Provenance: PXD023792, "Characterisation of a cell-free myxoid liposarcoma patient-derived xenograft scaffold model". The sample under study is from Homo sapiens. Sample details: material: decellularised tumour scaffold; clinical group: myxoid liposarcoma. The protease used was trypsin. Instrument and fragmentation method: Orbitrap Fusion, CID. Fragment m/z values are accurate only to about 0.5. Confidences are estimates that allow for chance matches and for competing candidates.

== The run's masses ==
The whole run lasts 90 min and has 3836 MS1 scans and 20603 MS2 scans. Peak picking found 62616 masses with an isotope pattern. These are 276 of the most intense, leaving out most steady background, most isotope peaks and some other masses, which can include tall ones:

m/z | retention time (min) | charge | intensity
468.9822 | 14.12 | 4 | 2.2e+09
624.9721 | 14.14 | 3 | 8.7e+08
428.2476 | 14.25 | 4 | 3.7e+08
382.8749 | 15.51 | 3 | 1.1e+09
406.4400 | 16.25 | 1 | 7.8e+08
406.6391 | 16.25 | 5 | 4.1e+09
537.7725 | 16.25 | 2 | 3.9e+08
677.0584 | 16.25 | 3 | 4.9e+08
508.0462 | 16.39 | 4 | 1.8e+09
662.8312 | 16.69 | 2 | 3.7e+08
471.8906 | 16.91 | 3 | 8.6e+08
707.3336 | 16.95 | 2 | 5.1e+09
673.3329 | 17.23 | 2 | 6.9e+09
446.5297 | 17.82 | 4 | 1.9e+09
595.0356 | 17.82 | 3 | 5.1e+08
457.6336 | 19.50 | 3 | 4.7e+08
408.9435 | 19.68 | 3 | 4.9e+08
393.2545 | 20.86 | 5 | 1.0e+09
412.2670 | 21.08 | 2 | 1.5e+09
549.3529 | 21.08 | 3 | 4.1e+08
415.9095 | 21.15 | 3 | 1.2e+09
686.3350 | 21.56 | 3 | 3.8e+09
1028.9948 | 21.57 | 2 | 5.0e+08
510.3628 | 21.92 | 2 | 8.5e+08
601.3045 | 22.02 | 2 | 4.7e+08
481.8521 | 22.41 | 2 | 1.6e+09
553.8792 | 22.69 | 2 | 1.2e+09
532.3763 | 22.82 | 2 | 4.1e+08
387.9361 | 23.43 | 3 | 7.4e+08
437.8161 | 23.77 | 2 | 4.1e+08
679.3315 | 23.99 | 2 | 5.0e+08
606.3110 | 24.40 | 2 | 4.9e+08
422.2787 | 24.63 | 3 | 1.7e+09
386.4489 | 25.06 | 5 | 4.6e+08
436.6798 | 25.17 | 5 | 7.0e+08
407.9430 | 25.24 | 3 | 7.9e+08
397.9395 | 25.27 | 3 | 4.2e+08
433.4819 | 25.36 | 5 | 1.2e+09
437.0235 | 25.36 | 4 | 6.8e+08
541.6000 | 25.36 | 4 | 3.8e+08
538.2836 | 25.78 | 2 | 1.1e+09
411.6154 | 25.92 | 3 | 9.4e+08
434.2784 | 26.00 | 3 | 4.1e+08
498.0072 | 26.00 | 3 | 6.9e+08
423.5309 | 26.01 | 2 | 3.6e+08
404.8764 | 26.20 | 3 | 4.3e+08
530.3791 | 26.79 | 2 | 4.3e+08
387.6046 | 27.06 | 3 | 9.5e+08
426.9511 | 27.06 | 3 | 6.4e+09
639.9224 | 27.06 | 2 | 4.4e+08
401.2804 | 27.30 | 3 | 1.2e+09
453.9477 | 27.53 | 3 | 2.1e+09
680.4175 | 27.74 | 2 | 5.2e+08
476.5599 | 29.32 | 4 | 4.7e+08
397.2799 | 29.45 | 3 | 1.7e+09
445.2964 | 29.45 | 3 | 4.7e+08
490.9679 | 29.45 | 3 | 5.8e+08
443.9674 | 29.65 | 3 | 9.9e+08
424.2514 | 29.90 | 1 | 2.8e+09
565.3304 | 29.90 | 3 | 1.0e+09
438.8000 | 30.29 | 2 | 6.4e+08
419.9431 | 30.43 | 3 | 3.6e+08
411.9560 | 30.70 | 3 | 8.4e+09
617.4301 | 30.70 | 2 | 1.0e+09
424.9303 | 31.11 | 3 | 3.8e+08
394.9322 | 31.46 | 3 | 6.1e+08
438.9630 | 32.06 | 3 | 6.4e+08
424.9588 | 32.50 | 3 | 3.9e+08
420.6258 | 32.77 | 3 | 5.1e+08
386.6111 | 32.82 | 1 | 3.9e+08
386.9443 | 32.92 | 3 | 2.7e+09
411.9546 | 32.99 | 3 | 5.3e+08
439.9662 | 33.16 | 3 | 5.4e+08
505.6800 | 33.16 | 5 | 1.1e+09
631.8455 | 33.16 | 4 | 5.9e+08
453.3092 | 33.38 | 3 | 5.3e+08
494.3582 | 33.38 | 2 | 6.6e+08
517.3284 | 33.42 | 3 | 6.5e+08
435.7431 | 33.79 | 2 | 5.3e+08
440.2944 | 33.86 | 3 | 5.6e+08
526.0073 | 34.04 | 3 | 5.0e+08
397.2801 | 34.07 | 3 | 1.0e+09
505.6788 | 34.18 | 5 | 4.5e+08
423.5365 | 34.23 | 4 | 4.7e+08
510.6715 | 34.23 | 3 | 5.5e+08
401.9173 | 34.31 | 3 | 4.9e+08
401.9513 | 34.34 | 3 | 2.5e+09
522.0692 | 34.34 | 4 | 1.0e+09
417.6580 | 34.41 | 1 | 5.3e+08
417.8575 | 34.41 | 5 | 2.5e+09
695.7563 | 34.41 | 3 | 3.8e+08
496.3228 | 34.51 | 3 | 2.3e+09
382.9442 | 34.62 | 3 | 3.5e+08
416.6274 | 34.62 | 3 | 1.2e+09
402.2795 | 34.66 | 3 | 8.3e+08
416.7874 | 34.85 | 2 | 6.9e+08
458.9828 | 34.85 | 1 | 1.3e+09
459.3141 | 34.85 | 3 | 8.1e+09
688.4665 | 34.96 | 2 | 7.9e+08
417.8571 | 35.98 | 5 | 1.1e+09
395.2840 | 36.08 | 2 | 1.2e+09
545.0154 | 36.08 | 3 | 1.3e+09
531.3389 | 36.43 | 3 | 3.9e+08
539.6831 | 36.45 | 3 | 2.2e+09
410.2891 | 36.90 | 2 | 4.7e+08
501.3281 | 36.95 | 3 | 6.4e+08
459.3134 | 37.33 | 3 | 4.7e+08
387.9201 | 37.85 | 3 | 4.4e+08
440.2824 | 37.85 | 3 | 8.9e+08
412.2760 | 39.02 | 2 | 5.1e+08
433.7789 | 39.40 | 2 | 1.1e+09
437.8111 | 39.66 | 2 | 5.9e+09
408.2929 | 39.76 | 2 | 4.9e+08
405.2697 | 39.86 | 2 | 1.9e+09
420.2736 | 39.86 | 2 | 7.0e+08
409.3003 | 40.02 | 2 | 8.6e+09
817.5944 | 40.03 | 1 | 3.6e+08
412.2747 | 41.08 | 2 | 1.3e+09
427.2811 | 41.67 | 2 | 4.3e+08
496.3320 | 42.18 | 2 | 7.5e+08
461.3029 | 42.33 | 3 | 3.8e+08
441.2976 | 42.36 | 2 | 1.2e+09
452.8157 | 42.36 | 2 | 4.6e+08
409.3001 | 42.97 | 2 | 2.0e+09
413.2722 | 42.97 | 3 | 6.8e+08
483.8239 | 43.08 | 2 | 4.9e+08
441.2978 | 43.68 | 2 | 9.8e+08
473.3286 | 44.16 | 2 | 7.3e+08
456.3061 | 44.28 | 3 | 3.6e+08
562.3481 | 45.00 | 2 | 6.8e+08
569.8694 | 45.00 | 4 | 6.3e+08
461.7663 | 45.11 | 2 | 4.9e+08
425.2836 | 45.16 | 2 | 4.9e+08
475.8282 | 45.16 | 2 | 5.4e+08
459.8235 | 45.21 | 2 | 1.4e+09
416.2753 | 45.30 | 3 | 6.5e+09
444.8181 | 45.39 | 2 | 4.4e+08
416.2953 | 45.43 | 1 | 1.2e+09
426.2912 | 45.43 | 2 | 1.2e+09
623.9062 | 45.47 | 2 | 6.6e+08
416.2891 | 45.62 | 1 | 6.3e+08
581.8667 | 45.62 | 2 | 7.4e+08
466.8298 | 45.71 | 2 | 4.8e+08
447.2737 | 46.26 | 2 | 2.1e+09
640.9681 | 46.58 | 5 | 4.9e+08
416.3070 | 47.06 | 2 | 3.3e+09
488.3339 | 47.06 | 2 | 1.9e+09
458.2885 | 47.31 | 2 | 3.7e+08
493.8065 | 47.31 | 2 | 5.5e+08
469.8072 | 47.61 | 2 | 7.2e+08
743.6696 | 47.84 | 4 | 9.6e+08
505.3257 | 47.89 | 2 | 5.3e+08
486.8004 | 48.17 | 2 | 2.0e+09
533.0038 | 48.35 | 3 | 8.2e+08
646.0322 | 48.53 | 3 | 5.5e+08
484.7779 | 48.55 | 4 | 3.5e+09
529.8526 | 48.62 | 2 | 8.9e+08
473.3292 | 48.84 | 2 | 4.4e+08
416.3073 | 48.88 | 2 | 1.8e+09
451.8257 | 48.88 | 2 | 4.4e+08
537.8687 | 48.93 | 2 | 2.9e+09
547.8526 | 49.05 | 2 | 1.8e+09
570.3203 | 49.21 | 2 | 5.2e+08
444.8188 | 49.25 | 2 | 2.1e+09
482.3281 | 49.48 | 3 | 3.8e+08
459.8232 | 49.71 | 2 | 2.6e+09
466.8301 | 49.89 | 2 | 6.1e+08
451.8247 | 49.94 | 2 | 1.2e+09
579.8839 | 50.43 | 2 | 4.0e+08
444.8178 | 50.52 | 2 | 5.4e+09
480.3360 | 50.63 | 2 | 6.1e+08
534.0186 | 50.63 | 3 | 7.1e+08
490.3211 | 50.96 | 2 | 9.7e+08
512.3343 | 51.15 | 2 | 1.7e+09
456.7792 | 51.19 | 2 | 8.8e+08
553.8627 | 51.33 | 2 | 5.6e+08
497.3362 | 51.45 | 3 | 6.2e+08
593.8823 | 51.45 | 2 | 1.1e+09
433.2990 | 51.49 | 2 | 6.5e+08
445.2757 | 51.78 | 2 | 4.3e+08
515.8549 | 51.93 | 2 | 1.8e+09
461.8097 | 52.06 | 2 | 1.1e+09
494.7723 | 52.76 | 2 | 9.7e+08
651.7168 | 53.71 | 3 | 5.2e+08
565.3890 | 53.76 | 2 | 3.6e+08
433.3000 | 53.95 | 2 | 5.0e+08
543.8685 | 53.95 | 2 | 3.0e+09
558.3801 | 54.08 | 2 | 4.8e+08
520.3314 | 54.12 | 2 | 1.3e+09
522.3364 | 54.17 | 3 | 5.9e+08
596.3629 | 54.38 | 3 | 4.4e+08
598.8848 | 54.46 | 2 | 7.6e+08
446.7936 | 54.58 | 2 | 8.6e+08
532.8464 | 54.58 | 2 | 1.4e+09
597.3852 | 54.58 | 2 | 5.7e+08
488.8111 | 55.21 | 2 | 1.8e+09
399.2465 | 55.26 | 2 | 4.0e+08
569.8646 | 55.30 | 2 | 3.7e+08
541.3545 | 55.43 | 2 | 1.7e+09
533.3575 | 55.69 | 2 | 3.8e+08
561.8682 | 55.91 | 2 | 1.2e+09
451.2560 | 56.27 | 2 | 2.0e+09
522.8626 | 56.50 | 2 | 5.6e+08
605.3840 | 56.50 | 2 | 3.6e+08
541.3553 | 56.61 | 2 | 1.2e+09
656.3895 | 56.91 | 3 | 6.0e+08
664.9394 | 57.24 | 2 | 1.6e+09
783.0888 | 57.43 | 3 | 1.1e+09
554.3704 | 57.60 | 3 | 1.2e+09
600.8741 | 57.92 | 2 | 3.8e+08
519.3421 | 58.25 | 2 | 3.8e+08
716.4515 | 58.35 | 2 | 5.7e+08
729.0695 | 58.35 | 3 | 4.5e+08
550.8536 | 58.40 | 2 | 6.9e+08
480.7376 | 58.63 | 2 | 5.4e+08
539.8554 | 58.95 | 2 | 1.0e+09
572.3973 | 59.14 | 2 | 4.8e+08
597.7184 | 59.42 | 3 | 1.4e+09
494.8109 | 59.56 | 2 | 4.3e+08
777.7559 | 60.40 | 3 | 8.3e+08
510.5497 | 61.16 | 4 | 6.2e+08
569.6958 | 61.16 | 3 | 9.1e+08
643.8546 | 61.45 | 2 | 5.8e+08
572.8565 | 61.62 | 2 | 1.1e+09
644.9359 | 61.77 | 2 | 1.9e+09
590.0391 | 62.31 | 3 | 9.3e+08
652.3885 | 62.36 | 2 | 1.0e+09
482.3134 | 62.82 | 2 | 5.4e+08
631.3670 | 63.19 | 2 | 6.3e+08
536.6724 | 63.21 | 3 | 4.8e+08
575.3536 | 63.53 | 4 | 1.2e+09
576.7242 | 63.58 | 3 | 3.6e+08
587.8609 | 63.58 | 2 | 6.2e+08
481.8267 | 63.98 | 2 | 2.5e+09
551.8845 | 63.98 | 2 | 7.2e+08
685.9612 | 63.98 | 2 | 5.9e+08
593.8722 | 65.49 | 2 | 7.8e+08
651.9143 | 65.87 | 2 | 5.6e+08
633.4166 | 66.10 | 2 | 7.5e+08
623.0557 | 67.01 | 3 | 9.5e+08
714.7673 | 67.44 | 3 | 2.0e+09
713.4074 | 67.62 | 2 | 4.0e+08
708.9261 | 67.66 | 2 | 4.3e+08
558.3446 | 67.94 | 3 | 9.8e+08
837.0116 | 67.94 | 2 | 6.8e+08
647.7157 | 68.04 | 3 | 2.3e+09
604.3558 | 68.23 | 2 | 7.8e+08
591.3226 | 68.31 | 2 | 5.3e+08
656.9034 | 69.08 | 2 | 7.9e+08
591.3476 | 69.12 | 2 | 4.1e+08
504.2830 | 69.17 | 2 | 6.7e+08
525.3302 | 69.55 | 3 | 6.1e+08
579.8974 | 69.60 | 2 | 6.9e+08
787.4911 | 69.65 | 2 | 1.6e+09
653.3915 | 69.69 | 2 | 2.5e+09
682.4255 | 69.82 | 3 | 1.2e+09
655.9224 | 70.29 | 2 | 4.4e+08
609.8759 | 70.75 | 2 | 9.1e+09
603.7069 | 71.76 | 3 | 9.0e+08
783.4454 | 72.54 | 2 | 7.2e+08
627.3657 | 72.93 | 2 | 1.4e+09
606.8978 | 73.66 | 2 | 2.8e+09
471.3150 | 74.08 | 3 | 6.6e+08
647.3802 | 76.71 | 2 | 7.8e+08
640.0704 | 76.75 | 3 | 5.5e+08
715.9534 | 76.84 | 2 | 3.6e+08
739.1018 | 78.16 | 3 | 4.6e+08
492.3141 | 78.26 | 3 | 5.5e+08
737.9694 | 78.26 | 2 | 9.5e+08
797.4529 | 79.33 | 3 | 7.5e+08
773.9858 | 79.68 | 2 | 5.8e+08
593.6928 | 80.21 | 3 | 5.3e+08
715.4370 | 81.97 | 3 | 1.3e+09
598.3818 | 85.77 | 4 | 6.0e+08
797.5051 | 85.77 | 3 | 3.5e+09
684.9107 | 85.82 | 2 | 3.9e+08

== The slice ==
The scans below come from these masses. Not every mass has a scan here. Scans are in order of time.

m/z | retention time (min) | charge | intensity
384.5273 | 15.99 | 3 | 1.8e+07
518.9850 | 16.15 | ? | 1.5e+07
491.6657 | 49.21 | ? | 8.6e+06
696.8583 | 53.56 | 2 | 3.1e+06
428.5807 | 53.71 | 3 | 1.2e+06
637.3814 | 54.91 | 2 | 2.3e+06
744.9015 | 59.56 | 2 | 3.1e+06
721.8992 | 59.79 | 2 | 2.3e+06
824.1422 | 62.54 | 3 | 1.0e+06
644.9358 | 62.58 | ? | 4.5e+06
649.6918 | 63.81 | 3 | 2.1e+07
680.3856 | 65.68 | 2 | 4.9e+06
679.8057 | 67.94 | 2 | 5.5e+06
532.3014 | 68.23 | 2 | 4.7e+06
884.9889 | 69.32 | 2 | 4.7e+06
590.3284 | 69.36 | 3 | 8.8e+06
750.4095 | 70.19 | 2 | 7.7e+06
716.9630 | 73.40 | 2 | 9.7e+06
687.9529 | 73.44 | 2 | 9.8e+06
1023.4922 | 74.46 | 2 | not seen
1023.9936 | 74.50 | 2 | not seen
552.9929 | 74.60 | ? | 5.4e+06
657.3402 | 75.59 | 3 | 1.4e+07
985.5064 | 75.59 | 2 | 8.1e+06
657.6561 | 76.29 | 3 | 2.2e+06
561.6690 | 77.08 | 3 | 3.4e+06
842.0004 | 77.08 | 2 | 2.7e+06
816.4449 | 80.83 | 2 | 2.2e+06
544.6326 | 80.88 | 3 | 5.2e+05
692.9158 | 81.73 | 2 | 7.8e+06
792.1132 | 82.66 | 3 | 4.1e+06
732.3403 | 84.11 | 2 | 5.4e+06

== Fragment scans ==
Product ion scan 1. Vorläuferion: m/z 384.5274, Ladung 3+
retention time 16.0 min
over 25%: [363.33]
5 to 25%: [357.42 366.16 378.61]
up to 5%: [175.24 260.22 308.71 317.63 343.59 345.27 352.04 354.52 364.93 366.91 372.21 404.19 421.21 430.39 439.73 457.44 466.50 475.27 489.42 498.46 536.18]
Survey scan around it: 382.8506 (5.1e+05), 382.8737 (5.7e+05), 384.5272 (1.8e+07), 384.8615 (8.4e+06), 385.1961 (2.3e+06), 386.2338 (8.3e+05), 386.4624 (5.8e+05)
Identified fragments: y(3) +M[Oxidation]VR = 421.21, b(3)^2 +[TMT6plex]-DRD = 308.71, b(4)^2 +D = 366.16, b(6)^2 +M[Oxidation]V = 489.42, prec-H2O^3 = 378.61
First choice: [TMT6plex]-DRDDM[Oxidation]VR
Conf.: 99%
Next best: none close

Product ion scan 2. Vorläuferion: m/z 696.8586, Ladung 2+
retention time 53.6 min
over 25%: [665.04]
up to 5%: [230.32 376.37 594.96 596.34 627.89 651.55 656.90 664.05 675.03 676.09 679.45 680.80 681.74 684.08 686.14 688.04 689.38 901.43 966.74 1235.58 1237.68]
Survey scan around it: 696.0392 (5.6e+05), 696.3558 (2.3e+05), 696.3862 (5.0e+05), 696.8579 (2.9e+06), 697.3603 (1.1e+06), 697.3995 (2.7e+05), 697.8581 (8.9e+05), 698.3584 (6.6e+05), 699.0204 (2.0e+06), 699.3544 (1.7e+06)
Identified fragments: y(3) +GYK[TMT6plex] = 596.34, prec-H2O^2 = 688.04
First choice: [TMT6plex]-C[Methylthio]ISAM[Oxidation]GYK[TMT6plex]
Conf.: 90%
Next best: none close

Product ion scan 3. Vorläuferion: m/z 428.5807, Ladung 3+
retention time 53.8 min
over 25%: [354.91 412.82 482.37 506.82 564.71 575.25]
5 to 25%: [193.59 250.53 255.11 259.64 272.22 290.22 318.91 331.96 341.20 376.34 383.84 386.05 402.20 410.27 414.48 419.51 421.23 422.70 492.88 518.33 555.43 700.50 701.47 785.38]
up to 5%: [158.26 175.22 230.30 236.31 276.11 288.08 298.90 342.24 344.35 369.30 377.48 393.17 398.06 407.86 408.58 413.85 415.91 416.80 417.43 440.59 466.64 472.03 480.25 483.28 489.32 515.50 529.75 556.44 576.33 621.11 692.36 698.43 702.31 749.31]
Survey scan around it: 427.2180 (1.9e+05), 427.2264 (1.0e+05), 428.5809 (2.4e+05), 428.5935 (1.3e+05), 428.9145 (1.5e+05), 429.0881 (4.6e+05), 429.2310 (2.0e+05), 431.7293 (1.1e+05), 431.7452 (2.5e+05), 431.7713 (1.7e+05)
Identified fragments: y(1) +R = 175.22, y(2) +P = 272.22, y(3) +C[Methylthio] = 421.23, y(4) +P = 518.33, y(5) +G = 575.25, y(7) +PL = 785.38, b(5)^2 = 383.84, b(7)^2 +PC[Methylthio] = 506.82, b(2)-NH3 = 482.37, prec-H2O^3 = 422.70, b(2)-NH3 M+1 = 483.28, y(5) M+1 = 576.33
First choice: [TMT6plex]-RLPLGPC[Methylthio]PR
Conf.: 99%
Next best: none close

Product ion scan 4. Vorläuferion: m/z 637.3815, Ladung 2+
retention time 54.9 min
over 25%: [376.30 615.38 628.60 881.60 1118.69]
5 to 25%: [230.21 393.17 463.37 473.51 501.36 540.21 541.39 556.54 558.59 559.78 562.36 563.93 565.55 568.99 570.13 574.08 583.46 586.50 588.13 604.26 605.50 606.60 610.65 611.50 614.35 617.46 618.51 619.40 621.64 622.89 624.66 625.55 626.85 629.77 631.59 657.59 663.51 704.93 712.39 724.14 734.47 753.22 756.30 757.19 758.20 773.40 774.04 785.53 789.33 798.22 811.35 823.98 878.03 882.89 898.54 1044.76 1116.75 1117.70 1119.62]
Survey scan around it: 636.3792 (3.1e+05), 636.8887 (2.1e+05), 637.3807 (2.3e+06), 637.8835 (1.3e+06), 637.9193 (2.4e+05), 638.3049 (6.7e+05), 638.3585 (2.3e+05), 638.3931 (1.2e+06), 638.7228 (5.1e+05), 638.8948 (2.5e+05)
Identified fragments: y(1) +K[TMT6plex] = 376.30, y(2) +S = 463.37, y(3) +V = 562.36, y(4) +T = 663.51, y(5) +A = 734.47, y(6) +F = 881.60, b(1) +[TMT6plex]-Y = 393.17, b(2) +F = 540.21, b(3) +A = 611.50, b(4) +T = 712.39, b(6) +VS = 898.54, a(3) = 583.46, prec-H2O^2 = 628.60, b(2) M+1 = 541.39
First choice: [TMT6plex]-YFATVSK[TMT6plex]
Conf.: 99%
Next best: none close

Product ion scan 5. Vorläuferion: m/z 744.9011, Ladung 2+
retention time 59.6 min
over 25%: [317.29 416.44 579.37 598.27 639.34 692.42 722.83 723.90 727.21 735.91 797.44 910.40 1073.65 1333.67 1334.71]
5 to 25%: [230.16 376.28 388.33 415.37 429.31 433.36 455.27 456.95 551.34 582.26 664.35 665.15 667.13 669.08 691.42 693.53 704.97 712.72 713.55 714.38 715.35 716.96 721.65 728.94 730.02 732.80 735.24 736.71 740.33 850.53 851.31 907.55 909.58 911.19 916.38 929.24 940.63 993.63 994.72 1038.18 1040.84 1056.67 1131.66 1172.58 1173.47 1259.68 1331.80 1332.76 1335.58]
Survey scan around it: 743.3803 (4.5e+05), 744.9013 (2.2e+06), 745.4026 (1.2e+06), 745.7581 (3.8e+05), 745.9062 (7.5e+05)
Identified fragments: y(1) +K[TMT6plex] = 376.28, y(2) +G = 433.36, y(3) +C[Methylthio] = 582.26, y(4) +G = 639.34, y(5) +T = 740.33, y(6) +G = 797.44, y(7) +L = 910.40, y(8) +Y = 1073.65, y(9) +V = 1172.58, b(1) +[TMT6plex]-S = 317.29, b(2) +V = 416.44, b(3) +Y = 579.37, b(4) +L = 692.42, b(6) +GT = 850.53, b(7) +G = 907.55, b(8) +C[Methylthio] = 1056.67, y(2)-H2O = 415.37, a(2) = 388.33, a(3) = 551.34, a(4) = 664.35, prec-H2O^2 = 735.91, b(4) M+1 = 693.53, y(9) M+1 = 1173.47
First choice: [TMT6plex]-SVYLGTGC[Methylthio]GK[TMT6plex]
Conf.: 99%
Next best: none close

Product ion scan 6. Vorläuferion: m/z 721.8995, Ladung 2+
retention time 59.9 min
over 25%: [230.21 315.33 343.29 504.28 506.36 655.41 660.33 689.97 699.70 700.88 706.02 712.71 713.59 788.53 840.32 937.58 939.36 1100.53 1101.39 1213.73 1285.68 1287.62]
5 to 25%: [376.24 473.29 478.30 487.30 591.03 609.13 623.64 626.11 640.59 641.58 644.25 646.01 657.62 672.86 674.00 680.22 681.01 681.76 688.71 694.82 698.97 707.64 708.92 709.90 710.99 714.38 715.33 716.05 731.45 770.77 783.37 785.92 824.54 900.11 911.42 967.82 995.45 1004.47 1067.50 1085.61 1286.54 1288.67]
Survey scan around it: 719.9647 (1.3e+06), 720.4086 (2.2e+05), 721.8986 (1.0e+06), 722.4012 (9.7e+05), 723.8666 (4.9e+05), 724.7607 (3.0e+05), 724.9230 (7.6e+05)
Identified fragments: y(1) +K[TMT6plex] = 376.24, y(2) +Q = 504.28, y(4) +GV = 660.33, y(5) +A = 731.45, y(6) +G = 788.53, y(7) +C[Methylthio] = 937.58, y(8) +Y = 1100.53, b(1) +[TMT6plex]-I = 343.29, b(2) +Y = 506.36, b(3) +C[Methylthio] = 655.41, b(5) +GA = 783.37, b(6) +G = 840.32, b(7) +V = 939.36, b(8) +Q = 1067.50, y(2)-NH3 = 487.30, a(1) = 315.33, a(2) = 478.30, prec-H2O^2 = 712.71, y(8) M+1 = 1101.39
First choice: [TMT6plex]-IYC[Methylthio]GAGVQK[TMT6plex]
Conf.: 99%
Next best: none close

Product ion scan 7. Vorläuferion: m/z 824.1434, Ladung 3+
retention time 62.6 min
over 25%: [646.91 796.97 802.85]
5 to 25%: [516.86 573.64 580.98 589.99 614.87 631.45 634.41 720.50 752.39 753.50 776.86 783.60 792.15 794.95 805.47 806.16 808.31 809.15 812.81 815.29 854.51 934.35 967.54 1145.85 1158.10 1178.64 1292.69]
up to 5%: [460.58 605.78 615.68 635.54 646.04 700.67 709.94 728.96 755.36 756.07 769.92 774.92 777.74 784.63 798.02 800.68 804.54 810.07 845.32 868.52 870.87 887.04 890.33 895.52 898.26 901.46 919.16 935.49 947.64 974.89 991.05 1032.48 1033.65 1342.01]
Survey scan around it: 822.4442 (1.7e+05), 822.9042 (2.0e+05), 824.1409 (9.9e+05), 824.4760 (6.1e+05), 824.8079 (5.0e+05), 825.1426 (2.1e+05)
Identified fragments: y(4) = 634.41, y(6) +GY = 854.51, y(7) +I = 967.54, y(9) +PN = 1178.64, y(9)^2 = 589.99, b(5)^2 = 516.86, b(6) +L = 1145.85, b(6)^2 = 573.64, b(7) +M[Oxidation] = 1292.69, b(7)^2 = 646.91, b(9)^2 +PN = 752.39, b(10)^2 +I = 809.15, b(12)^2 +GY = 919.16, b(13)^2 +G = 947.64, b(14)^2 +S = 991.05, y(4) M+1 = 635.54
First choice: [TMT6plex]-FK[TMT6plex]GQILM[Oxidation]PNIGYGSNK[TMT6plex]
Conf.: 99%
Next best: none close

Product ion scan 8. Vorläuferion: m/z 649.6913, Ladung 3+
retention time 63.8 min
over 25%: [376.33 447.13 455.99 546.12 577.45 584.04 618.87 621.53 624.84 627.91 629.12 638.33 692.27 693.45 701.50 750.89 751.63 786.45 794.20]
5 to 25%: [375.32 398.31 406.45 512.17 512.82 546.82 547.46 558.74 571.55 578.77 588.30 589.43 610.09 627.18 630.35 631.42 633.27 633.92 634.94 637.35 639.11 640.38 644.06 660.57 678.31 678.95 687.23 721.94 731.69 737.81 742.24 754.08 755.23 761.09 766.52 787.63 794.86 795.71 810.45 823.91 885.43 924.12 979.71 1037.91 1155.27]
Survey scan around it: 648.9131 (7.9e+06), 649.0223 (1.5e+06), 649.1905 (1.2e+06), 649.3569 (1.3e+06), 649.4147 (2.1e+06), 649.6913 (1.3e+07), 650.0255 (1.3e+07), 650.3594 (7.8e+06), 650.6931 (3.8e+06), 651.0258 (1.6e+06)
Identified fragments: y(1) +K[TMT6plex] = 376.33, y(2) +A = 447.13, y(3) +V = 546.12, y(4) +F = 693.45, y(5) +T = 794.20, b(6)^2 = 455.99, b(7)^2 +N = 512.82, b(8)^2 +E = 577.45, b(9)^2 +T = 627.91, b(10)^2 +F = 701.50, b(11)^2 +V = 750.89, b(12)^2 +A = 786.45, b(9)-H2O^2 = 618.87, b(10)-H2O^2 = 692.27
First choice: [TMT6plex]-C[Methylthio]LHPLANETFVAK[TMT6plex]
Conf.: 99%
Next best: none close

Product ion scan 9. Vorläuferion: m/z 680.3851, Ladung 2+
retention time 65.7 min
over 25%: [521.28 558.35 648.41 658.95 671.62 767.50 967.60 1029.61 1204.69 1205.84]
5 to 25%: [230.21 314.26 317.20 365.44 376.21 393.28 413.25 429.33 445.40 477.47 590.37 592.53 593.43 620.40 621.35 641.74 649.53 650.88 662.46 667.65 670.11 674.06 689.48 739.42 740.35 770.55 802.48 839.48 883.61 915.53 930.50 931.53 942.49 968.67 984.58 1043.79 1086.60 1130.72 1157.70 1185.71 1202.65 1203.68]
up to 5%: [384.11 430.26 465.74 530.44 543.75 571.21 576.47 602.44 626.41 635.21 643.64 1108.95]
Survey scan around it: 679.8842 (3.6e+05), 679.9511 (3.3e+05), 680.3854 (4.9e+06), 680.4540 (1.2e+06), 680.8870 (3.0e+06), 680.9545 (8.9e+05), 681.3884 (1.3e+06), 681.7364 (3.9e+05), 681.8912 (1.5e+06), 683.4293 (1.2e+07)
Identified fragments: y(5) = 593.43, y(6) +F = 740.35, y(7) +V = 839.48, y(8) +Q = 967.60, b(1) +[TMT6plex]-Y = 393.28, b(2) +Q = 521.28, b(3) +V = 620.40, b(4) +F = 767.50, b(5) +Y = 930.50, b(6) +V = 1029.61, b(7) +G = 1086.60, b(8) +V = 1185.71, y(3)-NH3 = 314.26, y(4)-NH3 = 413.25, y(5)-NH3 = 576.47, b(3)-H2O = 602.44, a(3) = 592.53, a(4) = 739.42, a(8) = 1157.70, prec-H2O^2 = 671.62, b(3) M+1 = 621.35, b(5) M+1 = 931.53, y(8) M+1 = 968.67
First choice: [TMT6plex]-YQVFYVGVR
Conf.: 99%
Next best: none close

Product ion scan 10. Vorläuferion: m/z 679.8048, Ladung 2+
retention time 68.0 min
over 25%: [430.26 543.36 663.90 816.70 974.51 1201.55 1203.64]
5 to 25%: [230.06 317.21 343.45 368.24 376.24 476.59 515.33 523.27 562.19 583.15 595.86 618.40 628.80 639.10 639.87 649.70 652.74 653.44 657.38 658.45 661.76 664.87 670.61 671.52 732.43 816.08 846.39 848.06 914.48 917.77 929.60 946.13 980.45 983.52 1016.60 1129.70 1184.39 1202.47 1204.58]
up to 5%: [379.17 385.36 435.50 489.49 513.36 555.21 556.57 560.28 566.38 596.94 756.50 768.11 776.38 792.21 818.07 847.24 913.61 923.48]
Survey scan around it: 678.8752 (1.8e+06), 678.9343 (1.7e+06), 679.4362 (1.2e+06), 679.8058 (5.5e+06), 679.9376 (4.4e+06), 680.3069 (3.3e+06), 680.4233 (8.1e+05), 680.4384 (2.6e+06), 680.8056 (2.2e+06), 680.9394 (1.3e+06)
Identified fragments: y(3) +PIR = 385.36, y(4) +Q = 513.36, y(6) +C[Methylthio]N = 776.38, y(7) +F = 923.48, y(8) +G = 980.45, b(1) +[TMT6plex]-C[Methylthio] = 379.17, b(3) +GF = 583.15, b(4) +C[Methylthio] = 732.43, b(5) +N = 846.39, b(6) +Q = 974.51, b(8) +PI = 1184.39, y(3)-NH3 = 368.24, a(3) = 555.21, prec-H2O^2 = 670.61, b(5) M+1 = 847.24
First choice: [TMT6plex]-C[Methylthio]GFC[Methylthio]NQPIR
Conf.: 90%
Next best: none close

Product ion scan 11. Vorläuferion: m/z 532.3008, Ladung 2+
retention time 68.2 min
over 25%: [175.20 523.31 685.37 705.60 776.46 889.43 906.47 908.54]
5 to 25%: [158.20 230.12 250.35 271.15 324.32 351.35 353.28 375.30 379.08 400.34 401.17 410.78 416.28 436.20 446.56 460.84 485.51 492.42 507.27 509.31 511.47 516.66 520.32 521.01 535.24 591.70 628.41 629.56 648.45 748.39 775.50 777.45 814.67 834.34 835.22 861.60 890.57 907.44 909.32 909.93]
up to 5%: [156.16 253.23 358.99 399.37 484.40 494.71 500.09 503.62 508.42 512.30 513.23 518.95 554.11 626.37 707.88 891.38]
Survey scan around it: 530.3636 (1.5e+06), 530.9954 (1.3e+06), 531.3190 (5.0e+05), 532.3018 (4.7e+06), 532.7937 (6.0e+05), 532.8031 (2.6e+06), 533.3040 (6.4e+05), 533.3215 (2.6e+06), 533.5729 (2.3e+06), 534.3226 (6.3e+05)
Identified fragments: y(1) +R = 175.20, y(4) +GAL = 416.28, y(6) +VL = 628.41, y(7) +G = 685.37, b(1) +[TMT6plex]-C[Methylthio] = 379.08, b(2) +G = 436.20, b(3) +V = 535.24, b(4) +L = 648.45, b(5) +G = 705.60, b(6) +A = 776.46, b(7) +L = 889.43, y(1)-NH3 = 158.20, y(2)-NH3 = 271.15, a(1) = 351.35, a(3) = 507.27, a(6) = 748.39, prec-H2O^2 = 523.31, b(6) M+1 = 777.45, b(7) M+1 = 890.57
First choice: [TMT6plex]-C[Methylthio]GVLGALR
Conf.: 99%
Next best: none close

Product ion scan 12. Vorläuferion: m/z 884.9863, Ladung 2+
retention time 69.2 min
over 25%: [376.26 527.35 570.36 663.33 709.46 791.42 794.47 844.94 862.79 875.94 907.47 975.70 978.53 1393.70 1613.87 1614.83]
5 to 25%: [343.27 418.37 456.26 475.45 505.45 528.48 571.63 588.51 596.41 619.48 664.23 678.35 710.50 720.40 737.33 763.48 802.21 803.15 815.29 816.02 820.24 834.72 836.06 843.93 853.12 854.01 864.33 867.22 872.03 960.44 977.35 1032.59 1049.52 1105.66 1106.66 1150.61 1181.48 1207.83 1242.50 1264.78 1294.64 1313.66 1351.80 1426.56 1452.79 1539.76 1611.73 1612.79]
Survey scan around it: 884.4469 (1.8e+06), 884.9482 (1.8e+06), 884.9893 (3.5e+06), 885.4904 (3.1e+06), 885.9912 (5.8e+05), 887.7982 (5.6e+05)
Identified fragments: y(1) +K[TMT6plex] = 376.26, y(2) +V = 475.45, y(3) +L = 588.51, y(4) +C[Methylthio] = 737.33, y(5) +G = 794.47, y(6) +L = 907.47, y(7) +A = 978.53, y(8) +A = 1049.52, y(9) +T = 1150.61, y(10) +G = 1207.83, y(11) +G = 1264.78, y(12) +S = 1351.80, y(13) +T = 1452.79, b(2) +[TMT6plex]-ST = 418.37, b(6) = 720.40, b(7) +A = 791.42, b(9) +AL = 975.70, b(10) +G = 1032.59, b(11) +C[Methylthio] = 1181.48, b(12) +L = 1294.64, b(13) +V = 1393.70, y(3)-H2O = 570.36, a(7) = 763.48, prec-H2O^2 = 875.94
First choice: [TMT6plex]-STSGGTAALGC[Methylthio]LVK[TMT6plex]
Conf.: 99%
Next best: none close

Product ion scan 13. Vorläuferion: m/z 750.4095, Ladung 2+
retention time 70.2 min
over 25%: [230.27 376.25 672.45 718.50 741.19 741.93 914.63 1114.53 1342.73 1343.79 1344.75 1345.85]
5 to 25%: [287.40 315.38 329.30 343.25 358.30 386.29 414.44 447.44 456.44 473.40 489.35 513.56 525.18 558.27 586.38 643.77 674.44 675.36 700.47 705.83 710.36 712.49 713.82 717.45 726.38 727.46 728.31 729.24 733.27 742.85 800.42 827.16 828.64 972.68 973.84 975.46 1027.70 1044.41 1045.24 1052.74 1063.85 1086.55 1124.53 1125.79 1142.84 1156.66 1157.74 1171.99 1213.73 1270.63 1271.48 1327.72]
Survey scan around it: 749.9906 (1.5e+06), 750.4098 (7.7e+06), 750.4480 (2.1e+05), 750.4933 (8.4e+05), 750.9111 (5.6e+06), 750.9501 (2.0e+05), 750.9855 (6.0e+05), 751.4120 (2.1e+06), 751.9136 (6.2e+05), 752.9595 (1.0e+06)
Identified fragments: y(1) +K[TMT6plex] = 376.25, y(2) +C[Methylthio] = 525.18, y(3) +F = 672.45, y(4) +Q = 800.42, y(5) +N = 914.63, y(6) +I = 1027.70, y(7) +S = 1114.53, y(8) +V = 1213.73, b(1) +[TMT6plex]-G = 287.40, b(2) +V = 386.29, b(3) +S = 473.40, b(4) +I = 586.38, b(5) +N = 700.47, b(6) +Q = 828.64, b(7) +F = 975.46, b(8) +C[Methylthio] = 1124.53, a(2) or y(1)-H2O = 358.30, prec-H2O^2 = 741.19
First choice: [TMT6plex]-GVSINQFC[Methylthio]K[TMT6plex]
Conf.: 99%
Next best: none close

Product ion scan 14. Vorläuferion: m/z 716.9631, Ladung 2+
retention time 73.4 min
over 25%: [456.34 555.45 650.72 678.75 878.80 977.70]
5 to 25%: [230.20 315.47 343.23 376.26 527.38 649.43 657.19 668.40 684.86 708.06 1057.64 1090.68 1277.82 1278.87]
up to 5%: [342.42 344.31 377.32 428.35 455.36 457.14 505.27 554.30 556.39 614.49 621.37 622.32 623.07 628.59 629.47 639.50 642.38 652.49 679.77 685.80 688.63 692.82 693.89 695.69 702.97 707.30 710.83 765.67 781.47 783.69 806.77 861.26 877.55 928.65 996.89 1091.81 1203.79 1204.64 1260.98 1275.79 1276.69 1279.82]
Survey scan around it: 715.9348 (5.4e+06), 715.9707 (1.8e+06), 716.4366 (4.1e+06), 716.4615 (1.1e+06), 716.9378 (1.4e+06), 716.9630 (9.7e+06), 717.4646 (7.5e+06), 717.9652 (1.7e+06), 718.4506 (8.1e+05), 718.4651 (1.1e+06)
Identified fragments: y(1) +K[TMT6plex] = 376.26, y(2) +E = 505.27, y(3) +Y = 668.40, y(4) +I = 781.47, y(6) +VP = 977.70, y(7) +I = 1090.68, b(1) +[TMT6plex]-L = 343.23, b(2) +I = 456.34, b(3) +V = 555.45, b(4) +P = 652.49, b(5) +I = 765.67, b(6) +Y = 928.65, b(7) +E = 1057.64, a(2) = 428.35, a(3) = 527.38, prec-H2O^2 = 708.06, y(1) M+1 = 377.32, b(2) M+1 = 457.14, b(3) M+1 = 556.39, y(7) M+1 = 1091.81
First choice: [TMT6plex]-LIVPIYEK[TMT6plex]
Conf.: 99%
Next best: none close

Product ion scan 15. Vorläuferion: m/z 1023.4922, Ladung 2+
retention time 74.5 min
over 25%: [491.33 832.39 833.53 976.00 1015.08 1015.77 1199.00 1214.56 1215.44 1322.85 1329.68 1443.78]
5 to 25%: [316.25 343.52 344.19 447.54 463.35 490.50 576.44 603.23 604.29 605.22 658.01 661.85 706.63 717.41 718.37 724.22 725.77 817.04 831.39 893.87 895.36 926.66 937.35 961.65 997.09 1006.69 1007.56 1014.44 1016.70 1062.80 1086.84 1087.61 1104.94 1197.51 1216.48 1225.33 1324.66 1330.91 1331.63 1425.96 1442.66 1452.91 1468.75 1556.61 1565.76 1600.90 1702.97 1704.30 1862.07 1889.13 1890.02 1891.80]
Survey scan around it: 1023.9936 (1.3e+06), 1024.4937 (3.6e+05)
Identified fragments: y(6) = 724.22, y(8) +NV = 937.35, y(10) +QC[Methylthio] = 1214.56, y(11) +D = 1329.68, y(12) +L = 1442.66, y(14) +FI = 1702.97, b(1) +[TMT6plex]-N = 344.19, b(2) +F = 491.33, b(3) +I = 604.29, b(4) +L = 717.41, b(5) +D = 832.39, b(9) = 1322.85, y(10)-NH3 = 1197.51, b(10)-NH3 = 1468.75, a(1) = 316.25, a(2) = 463.35, a(3) = 576.44, prec-H2O^2 = 1014.44, b(4) M+1 = 718.37, y(10) M+1 = 1215.44
First choice: [TMT6plex]-NFILDQC[Methylthio]NVYNSGQR
Conf.: 99%
Next best: none close

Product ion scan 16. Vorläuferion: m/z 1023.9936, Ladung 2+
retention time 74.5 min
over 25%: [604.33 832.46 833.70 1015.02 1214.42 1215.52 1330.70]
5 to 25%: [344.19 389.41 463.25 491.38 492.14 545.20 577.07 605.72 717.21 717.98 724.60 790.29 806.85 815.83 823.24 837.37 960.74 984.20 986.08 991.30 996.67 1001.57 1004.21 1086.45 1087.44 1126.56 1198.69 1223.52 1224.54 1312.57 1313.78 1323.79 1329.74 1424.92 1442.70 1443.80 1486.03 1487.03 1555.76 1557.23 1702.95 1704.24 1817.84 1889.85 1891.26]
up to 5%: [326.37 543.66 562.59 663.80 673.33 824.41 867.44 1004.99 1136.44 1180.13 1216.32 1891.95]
Identified fragments: y(7) = 823.24, y(9) +C[Methylthio]N = 1086.45, y(9)^2 = 543.66, y(10) +Q = 1214.42, y(11) +D = 1329.74, y(12) +L = 1442.70, y(13) +I = 1555.76, y(14) +F = 1702.95, b(1) +[TMT6plex]-N = 344.19, b(2) +F = 491.38, b(3) +I = 604.33, b(5) +LD = 832.46, b(6) +Q = 960.74, b(8) +C[Methylthio]N = 1223.52, y(11)-NH3 = 1312.57, a(2) = 463.25, y(7) M+1 = 824.41, b(8) M+1 = 1224.54
First choice: [TMT6plex]-NFILDQC[Methylthio]NVYNSGQR selected as M+1
Conf.: 98%
Next best: none close

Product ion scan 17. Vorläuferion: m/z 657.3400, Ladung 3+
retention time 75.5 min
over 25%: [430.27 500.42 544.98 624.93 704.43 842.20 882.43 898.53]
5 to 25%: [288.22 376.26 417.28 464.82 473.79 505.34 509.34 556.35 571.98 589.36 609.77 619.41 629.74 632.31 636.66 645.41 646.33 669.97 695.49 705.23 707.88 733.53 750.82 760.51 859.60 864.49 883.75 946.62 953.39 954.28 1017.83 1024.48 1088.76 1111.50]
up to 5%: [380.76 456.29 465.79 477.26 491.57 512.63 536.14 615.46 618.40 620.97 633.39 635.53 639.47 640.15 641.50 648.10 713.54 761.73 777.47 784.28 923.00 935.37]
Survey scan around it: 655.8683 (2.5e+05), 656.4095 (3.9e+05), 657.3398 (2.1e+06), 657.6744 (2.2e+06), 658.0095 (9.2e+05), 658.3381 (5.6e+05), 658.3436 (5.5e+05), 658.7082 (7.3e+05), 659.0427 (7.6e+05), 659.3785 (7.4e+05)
Identified fragments: y(2) +LR = 288.22, y(3) +E = 417.28, y(5) +SQ = 632.31, y(6) +T = 733.53, y(7) +C[Methylthio] = 882.43, y(8) +A = 953.39, y(8)^2 = 477.26, y(9) +A = 1024.48, y(10) +S = 1111.50, y(10)^2 = 556.35, b(3) +[TMT6plex]-IFV = 589.36, b(5) +GN = 760.51, b(6) +V = 859.60, b(6)^2 = 430.27, b(7) +S = 946.62, b(7)^2 = 473.79, b(8)^2 +A = 509.34, b(9) +A = 1088.76, b(9)^2 = 544.98, b(10)^2 +C[Methylthio] = 619.41, b(11)^2 +T = 669.97, b(12)^2 +S = 713.54, b(13)^2 +Q = 777.47, b(14)^2 +E = 842.20, b(15)^2 +L = 898.53, y(7)-H2O = 864.49, b(8)-H2O^2 = 500.42, b(12)-H2O^2 = 704.43, a(4) = 618.40, y(5) M+1 = 633.39, y(8) M+1 = 954.28
First choice: [TMT6plex]-IFVGNVSAAC[Methylthio]TSQELR
Conf.: 99%
Next best: none close

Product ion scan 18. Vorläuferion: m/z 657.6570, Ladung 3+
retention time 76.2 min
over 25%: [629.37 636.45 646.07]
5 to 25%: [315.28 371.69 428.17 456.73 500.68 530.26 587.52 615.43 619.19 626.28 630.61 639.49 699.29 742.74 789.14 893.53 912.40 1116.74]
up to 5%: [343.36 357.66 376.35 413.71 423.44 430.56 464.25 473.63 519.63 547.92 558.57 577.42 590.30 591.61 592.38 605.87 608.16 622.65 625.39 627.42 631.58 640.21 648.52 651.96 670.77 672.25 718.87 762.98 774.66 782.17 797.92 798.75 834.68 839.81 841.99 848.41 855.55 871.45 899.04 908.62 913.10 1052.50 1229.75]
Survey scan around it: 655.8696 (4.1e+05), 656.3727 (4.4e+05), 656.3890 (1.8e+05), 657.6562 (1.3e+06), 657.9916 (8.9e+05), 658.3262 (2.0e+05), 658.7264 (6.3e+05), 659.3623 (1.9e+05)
Identified fragments: y(5) = 699.29, y(9) = 1116.74, y(10)^2 +L = 615.43, b(1) +[TMT6plex]-L = 343.36, b(3) +C[Methylthio]H = 629.37, b(4)^2 +L = 371.69, b(5) +L = 855.55, b(5)^2 = 428.17, b(8)^2 +GM[Oxidation]N = 587.52, b(9)^2 +V = 636.45, b(12)^2 +M[Oxidation]EF = 848.41, b(13)^2 +T = 899.04, a(2) = 464.25, a(1) or b(3)^2 = 315.28, y(8)^2 or b(7)^2 = 530.26
First choice: [TMT6plex]-LC[Methylthio]HLLGM[Oxidation]NVM[Oxidation]EFTR
Conf.: 99%
Next best: none close

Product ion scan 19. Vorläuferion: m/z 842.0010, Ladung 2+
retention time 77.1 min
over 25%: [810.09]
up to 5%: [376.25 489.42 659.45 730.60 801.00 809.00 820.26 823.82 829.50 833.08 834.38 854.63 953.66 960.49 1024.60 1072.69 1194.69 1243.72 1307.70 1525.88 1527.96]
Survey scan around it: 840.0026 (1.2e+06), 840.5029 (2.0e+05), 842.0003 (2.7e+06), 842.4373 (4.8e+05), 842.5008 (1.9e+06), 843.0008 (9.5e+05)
Identified fragments: y(1) +K[TMT6plex] = 376.25, y(2) +L = 489.42, y(4) +GL = 659.45, y(5) +A = 730.60, y(6) +V = 829.50, b(8) = 1024.60, b(10) +GL = 1194.69, b(11) +L = 1307.70, prec-H2O^2 = 833.08
First choice: [TMT6plex]-FSM[Oxidation]GSVVAGLLK[TMT6plex]
Conf.: 90%
Next best: none close

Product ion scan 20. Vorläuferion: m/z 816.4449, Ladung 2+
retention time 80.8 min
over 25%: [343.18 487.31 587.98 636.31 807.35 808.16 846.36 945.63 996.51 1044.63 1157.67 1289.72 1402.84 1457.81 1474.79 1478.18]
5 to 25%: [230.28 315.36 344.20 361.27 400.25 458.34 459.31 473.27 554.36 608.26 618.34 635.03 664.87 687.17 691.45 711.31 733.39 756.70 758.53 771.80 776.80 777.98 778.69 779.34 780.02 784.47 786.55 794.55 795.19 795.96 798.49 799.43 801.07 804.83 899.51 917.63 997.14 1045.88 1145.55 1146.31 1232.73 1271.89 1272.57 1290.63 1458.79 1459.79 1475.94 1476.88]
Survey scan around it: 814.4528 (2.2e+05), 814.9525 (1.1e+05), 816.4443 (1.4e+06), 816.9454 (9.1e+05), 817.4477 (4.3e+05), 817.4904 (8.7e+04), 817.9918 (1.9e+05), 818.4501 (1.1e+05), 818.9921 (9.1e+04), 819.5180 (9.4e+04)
Identified fragments: y(3) +GER = 361.27, y(5) +LN = 587.98, y(6) +V = 687.17, y(7) +V = 786.55, y(8) +I = 899.51, y(9) +P = 996.51, y(10) +C[Methylthio] = 1145.55, y(11) +S = 1232.73, y(12) +G = 1289.72, b(1) +[TMT6plex]-L = 343.18, b(2) +G = 400.25, b(3) +S = 487.31, b(4) +C[Methylthio] = 636.31, b(5) +P = 733.39, b(6) +I = 846.36, b(7) +V = 945.63, b(8) +V = 1044.63, b(9) +L = 1157.67, b(10) +N = 1271.89, b(12) +GE = 1457.81, y(4)-NH3 = 458.34, y(12)-NH3 = 1272.57, b(4)-H2O = 618.34, a(1) = 315.36, a(3) = 459.31, a(4) = 608.26, prec-H2O^2 = 807.35, y(12) M+1 = 1290.63, b(12) M+1 = 1458.79
First choice: [TMT6plex]-LGSC[Methylthio]PIVVLNGER
Conf.: 99%
Next best: none close

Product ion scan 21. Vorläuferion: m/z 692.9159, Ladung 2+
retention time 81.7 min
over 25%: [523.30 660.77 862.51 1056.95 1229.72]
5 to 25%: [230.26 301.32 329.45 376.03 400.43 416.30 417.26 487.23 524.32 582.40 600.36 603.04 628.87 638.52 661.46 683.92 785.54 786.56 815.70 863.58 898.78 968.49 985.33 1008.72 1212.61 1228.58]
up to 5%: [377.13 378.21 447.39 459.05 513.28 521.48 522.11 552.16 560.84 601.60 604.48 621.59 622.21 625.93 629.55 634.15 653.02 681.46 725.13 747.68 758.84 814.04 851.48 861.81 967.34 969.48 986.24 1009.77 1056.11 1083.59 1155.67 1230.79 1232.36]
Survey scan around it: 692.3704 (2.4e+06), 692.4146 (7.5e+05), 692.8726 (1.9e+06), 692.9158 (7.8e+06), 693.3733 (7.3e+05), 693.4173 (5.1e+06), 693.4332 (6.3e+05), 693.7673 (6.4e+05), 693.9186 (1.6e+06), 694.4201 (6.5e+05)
Identified fragments: y(2) +FK[TMT6plex] = 523.30, y(3) +D = 638.52, y(4) +F = 785.54, y(5) +I = 898.78, y(6) +S = 985.33, y(7) +A = 1056.95, b(1) +[TMT6plex]-V = 329.45, b(2) +A = 400.43, b(3) +S = 487.23, b(4) +I = 600.36, b(5) +F = 747.68, b(6) +D = 862.51, b(4)-H2O = 582.40, a(1) = 301.32, prec-H2O^2 = 683.92, y(2) M+1 = 524.32, y(4) M+1 = 786.56, b(6) M+1 = 863.58, y(6) M+1 = 986.24
First choice: [TMT6plex]-VASIFDFK[TMT6plex]
Conf.: 99%
Next best: none close

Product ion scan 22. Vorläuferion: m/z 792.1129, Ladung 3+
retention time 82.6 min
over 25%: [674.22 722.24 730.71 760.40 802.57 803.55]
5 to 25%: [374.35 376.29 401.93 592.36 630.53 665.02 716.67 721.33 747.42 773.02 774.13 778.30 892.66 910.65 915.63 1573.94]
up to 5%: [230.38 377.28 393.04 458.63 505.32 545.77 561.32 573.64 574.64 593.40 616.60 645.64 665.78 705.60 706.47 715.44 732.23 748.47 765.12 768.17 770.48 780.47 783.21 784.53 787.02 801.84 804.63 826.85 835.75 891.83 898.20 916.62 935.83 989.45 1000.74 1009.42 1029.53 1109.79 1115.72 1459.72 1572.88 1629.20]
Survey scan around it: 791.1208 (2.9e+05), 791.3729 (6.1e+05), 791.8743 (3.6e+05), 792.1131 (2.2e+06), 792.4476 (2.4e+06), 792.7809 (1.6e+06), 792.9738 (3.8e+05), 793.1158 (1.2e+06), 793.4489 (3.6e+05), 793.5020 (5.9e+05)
Identified fragments: y(1) +K[TMT6plex] = 376.29, y(2) +E = 505.32, y(3) +S = 592.36, y(4) +L = 705.60, y(5) +P = 802.57, y(5)^2 = 401.93, y(6) +L = 915.63, y(8) +SL = 1115.72, b(4) = 747.42, b(4)^2 = 374.35, b(9)^2 = 630.53, b(10)^2 +S = 674.22, b(11) +L = 1459.72, b(11)^2 = 730.71, b(12) +L = 1572.88, b(12)^2 = 787.02, b(13)^2 +P = 835.75, b(15)^2 +LS = 935.83, y(5)-H2O = 784.53, b(10)-H2O^2 = 665.02, b(11)-H2O^2 = 721.33, b(12)-H2O^2 or b(12)-NH3^2 = 778.30, y(3) M+1 = 593.40, y(4) M+1 = 706.47, b(4) M+1 = 748.47, y(5) M+1 = 803.55, y(6) M+1 = 916.62
First choice: [TMT6plex]-C[Methylthio]RPDQLTGLSLLPLSEK[TMT6plex]
Conf.: 99%
Next best: none close

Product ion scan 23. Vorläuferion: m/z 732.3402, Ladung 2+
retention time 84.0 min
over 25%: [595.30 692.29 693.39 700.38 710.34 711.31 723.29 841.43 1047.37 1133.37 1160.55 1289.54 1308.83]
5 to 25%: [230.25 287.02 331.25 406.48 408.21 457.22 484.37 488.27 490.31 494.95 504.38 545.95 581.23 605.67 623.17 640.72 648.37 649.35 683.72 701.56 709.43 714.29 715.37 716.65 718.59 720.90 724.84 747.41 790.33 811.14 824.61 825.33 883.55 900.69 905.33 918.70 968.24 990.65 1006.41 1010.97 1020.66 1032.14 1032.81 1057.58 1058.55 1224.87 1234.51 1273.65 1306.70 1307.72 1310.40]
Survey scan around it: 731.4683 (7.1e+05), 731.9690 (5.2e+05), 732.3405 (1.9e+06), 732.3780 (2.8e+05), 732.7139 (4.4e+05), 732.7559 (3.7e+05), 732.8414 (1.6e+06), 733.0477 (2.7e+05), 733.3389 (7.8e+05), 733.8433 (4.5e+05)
Identified fragments: y(5) = 623.17, y(7) +FI = 883.55, y(9) +TC[Methylthio] = 1133.37, b(1) +[TMT6plex]-T = 331.25, b(3) +TC[Methylthio] = 581.23, b(5) +FI = 841.43, b(7) +C[Methylthio]G = 1047.37, b(8) +L = 1160.55, b(9) +E = 1289.54, y(4)-NH3 = 457.22, b(4)-H2O = 710.34, a(4) = 700.38, prec-H2O^2 = 723.29, b(4)-H2O M+1 = 711.31
First choice: [TMT6plex]-TTC[Methylthio]FIC[Methylthio]GLER
Conf.: 99%
Next best: none close

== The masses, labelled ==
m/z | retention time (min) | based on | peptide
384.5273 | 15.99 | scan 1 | [TMT6plex]-DRDDM[Oxidation]VR
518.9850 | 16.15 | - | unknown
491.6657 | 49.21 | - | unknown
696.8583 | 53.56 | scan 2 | [TMT6plex]-C[Methylthio]ISAM[Oxidation]GYK[TMT6plex]
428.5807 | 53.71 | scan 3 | [TMT6plex]-RLPLGPC[Methylthio]PR
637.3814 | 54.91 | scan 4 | [TMT6plex]-YFATVSK[TMT6plex]
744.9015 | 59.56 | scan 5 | [TMT6plex]-SVYLGTGC[Methylthio]GK[TMT6plex]
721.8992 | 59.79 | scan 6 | [TMT6plex]-IYC[Methylthio]GAGVQK[TMT6plex]
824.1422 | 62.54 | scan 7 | [TMT6plex]-FK[TMT6plex]GQILM[Oxidation]PNIGYGSNK[TMT6plex]
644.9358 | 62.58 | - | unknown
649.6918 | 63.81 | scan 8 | [TMT6plex]-C[Methylthio]LHPLANETFVAK[TMT6plex]
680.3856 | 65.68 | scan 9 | [TMT6plex]-YQVFYVGVR
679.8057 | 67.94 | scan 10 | [TMT6plex]-C[Methylthio]GFC[Methylthio]NQPIR
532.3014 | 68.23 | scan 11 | [TMT6plex]-C[Methylthio]GVLGALR
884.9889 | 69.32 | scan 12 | [TMT6plex]-STSGGTAALGC[Methylthio]LVK[TMT6plex]
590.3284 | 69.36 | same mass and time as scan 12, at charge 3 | [TMT6plex]-STSGGTAALGC[Methylthio]LVK[TMT6plex]
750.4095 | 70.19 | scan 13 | [TMT6plex]-GVSINQFC[Methylthio]K[TMT6plex]
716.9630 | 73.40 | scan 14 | [TMT6plex]-LIVPIYEK[TMT6plex]
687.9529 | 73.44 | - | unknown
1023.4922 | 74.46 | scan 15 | [TMT6plex]-NFILDQC[Methylthio]NVYNSGQR
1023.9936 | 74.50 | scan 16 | [TMT6plex]-NFILDQC[Methylthio]NVYNSGQR selected as M+1
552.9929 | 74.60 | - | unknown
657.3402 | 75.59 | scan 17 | [TMT6plex]-IFVGNVSAAC[Methylthio]TSQELR
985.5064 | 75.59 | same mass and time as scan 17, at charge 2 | [TMT6plex]-IFVGNVSAAC[Methylthio]TSQELR
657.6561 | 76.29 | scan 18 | [TMT6plex]-LC[Methylthio]HLLGM[Oxidation]NVM[Oxidation]EFTR
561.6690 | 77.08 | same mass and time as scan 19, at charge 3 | [TMT6plex]-FSM[Oxidation]GSVVAGLLK[TMT6plex]
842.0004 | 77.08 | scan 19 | [TMT6plex]-FSM[Oxidation]GSVVAGLLK[TMT6plex]
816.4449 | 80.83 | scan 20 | [TMT6plex]-LGSC[Methylthio]PIVVLNGER
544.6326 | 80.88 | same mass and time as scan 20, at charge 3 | [TMT6plex]-LGSC[Methylthio]PIVVLNGER
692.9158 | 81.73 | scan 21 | [TMT6plex]-VASIFDFK[TMT6plex]
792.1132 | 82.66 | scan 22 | [TMT6plex]-C[Methylthio]RPDQLTGLSLLPLSEK[TMT6plex]
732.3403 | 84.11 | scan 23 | [TMT6plex]-TTC[Methylthio]FIC[Methylthio]GLER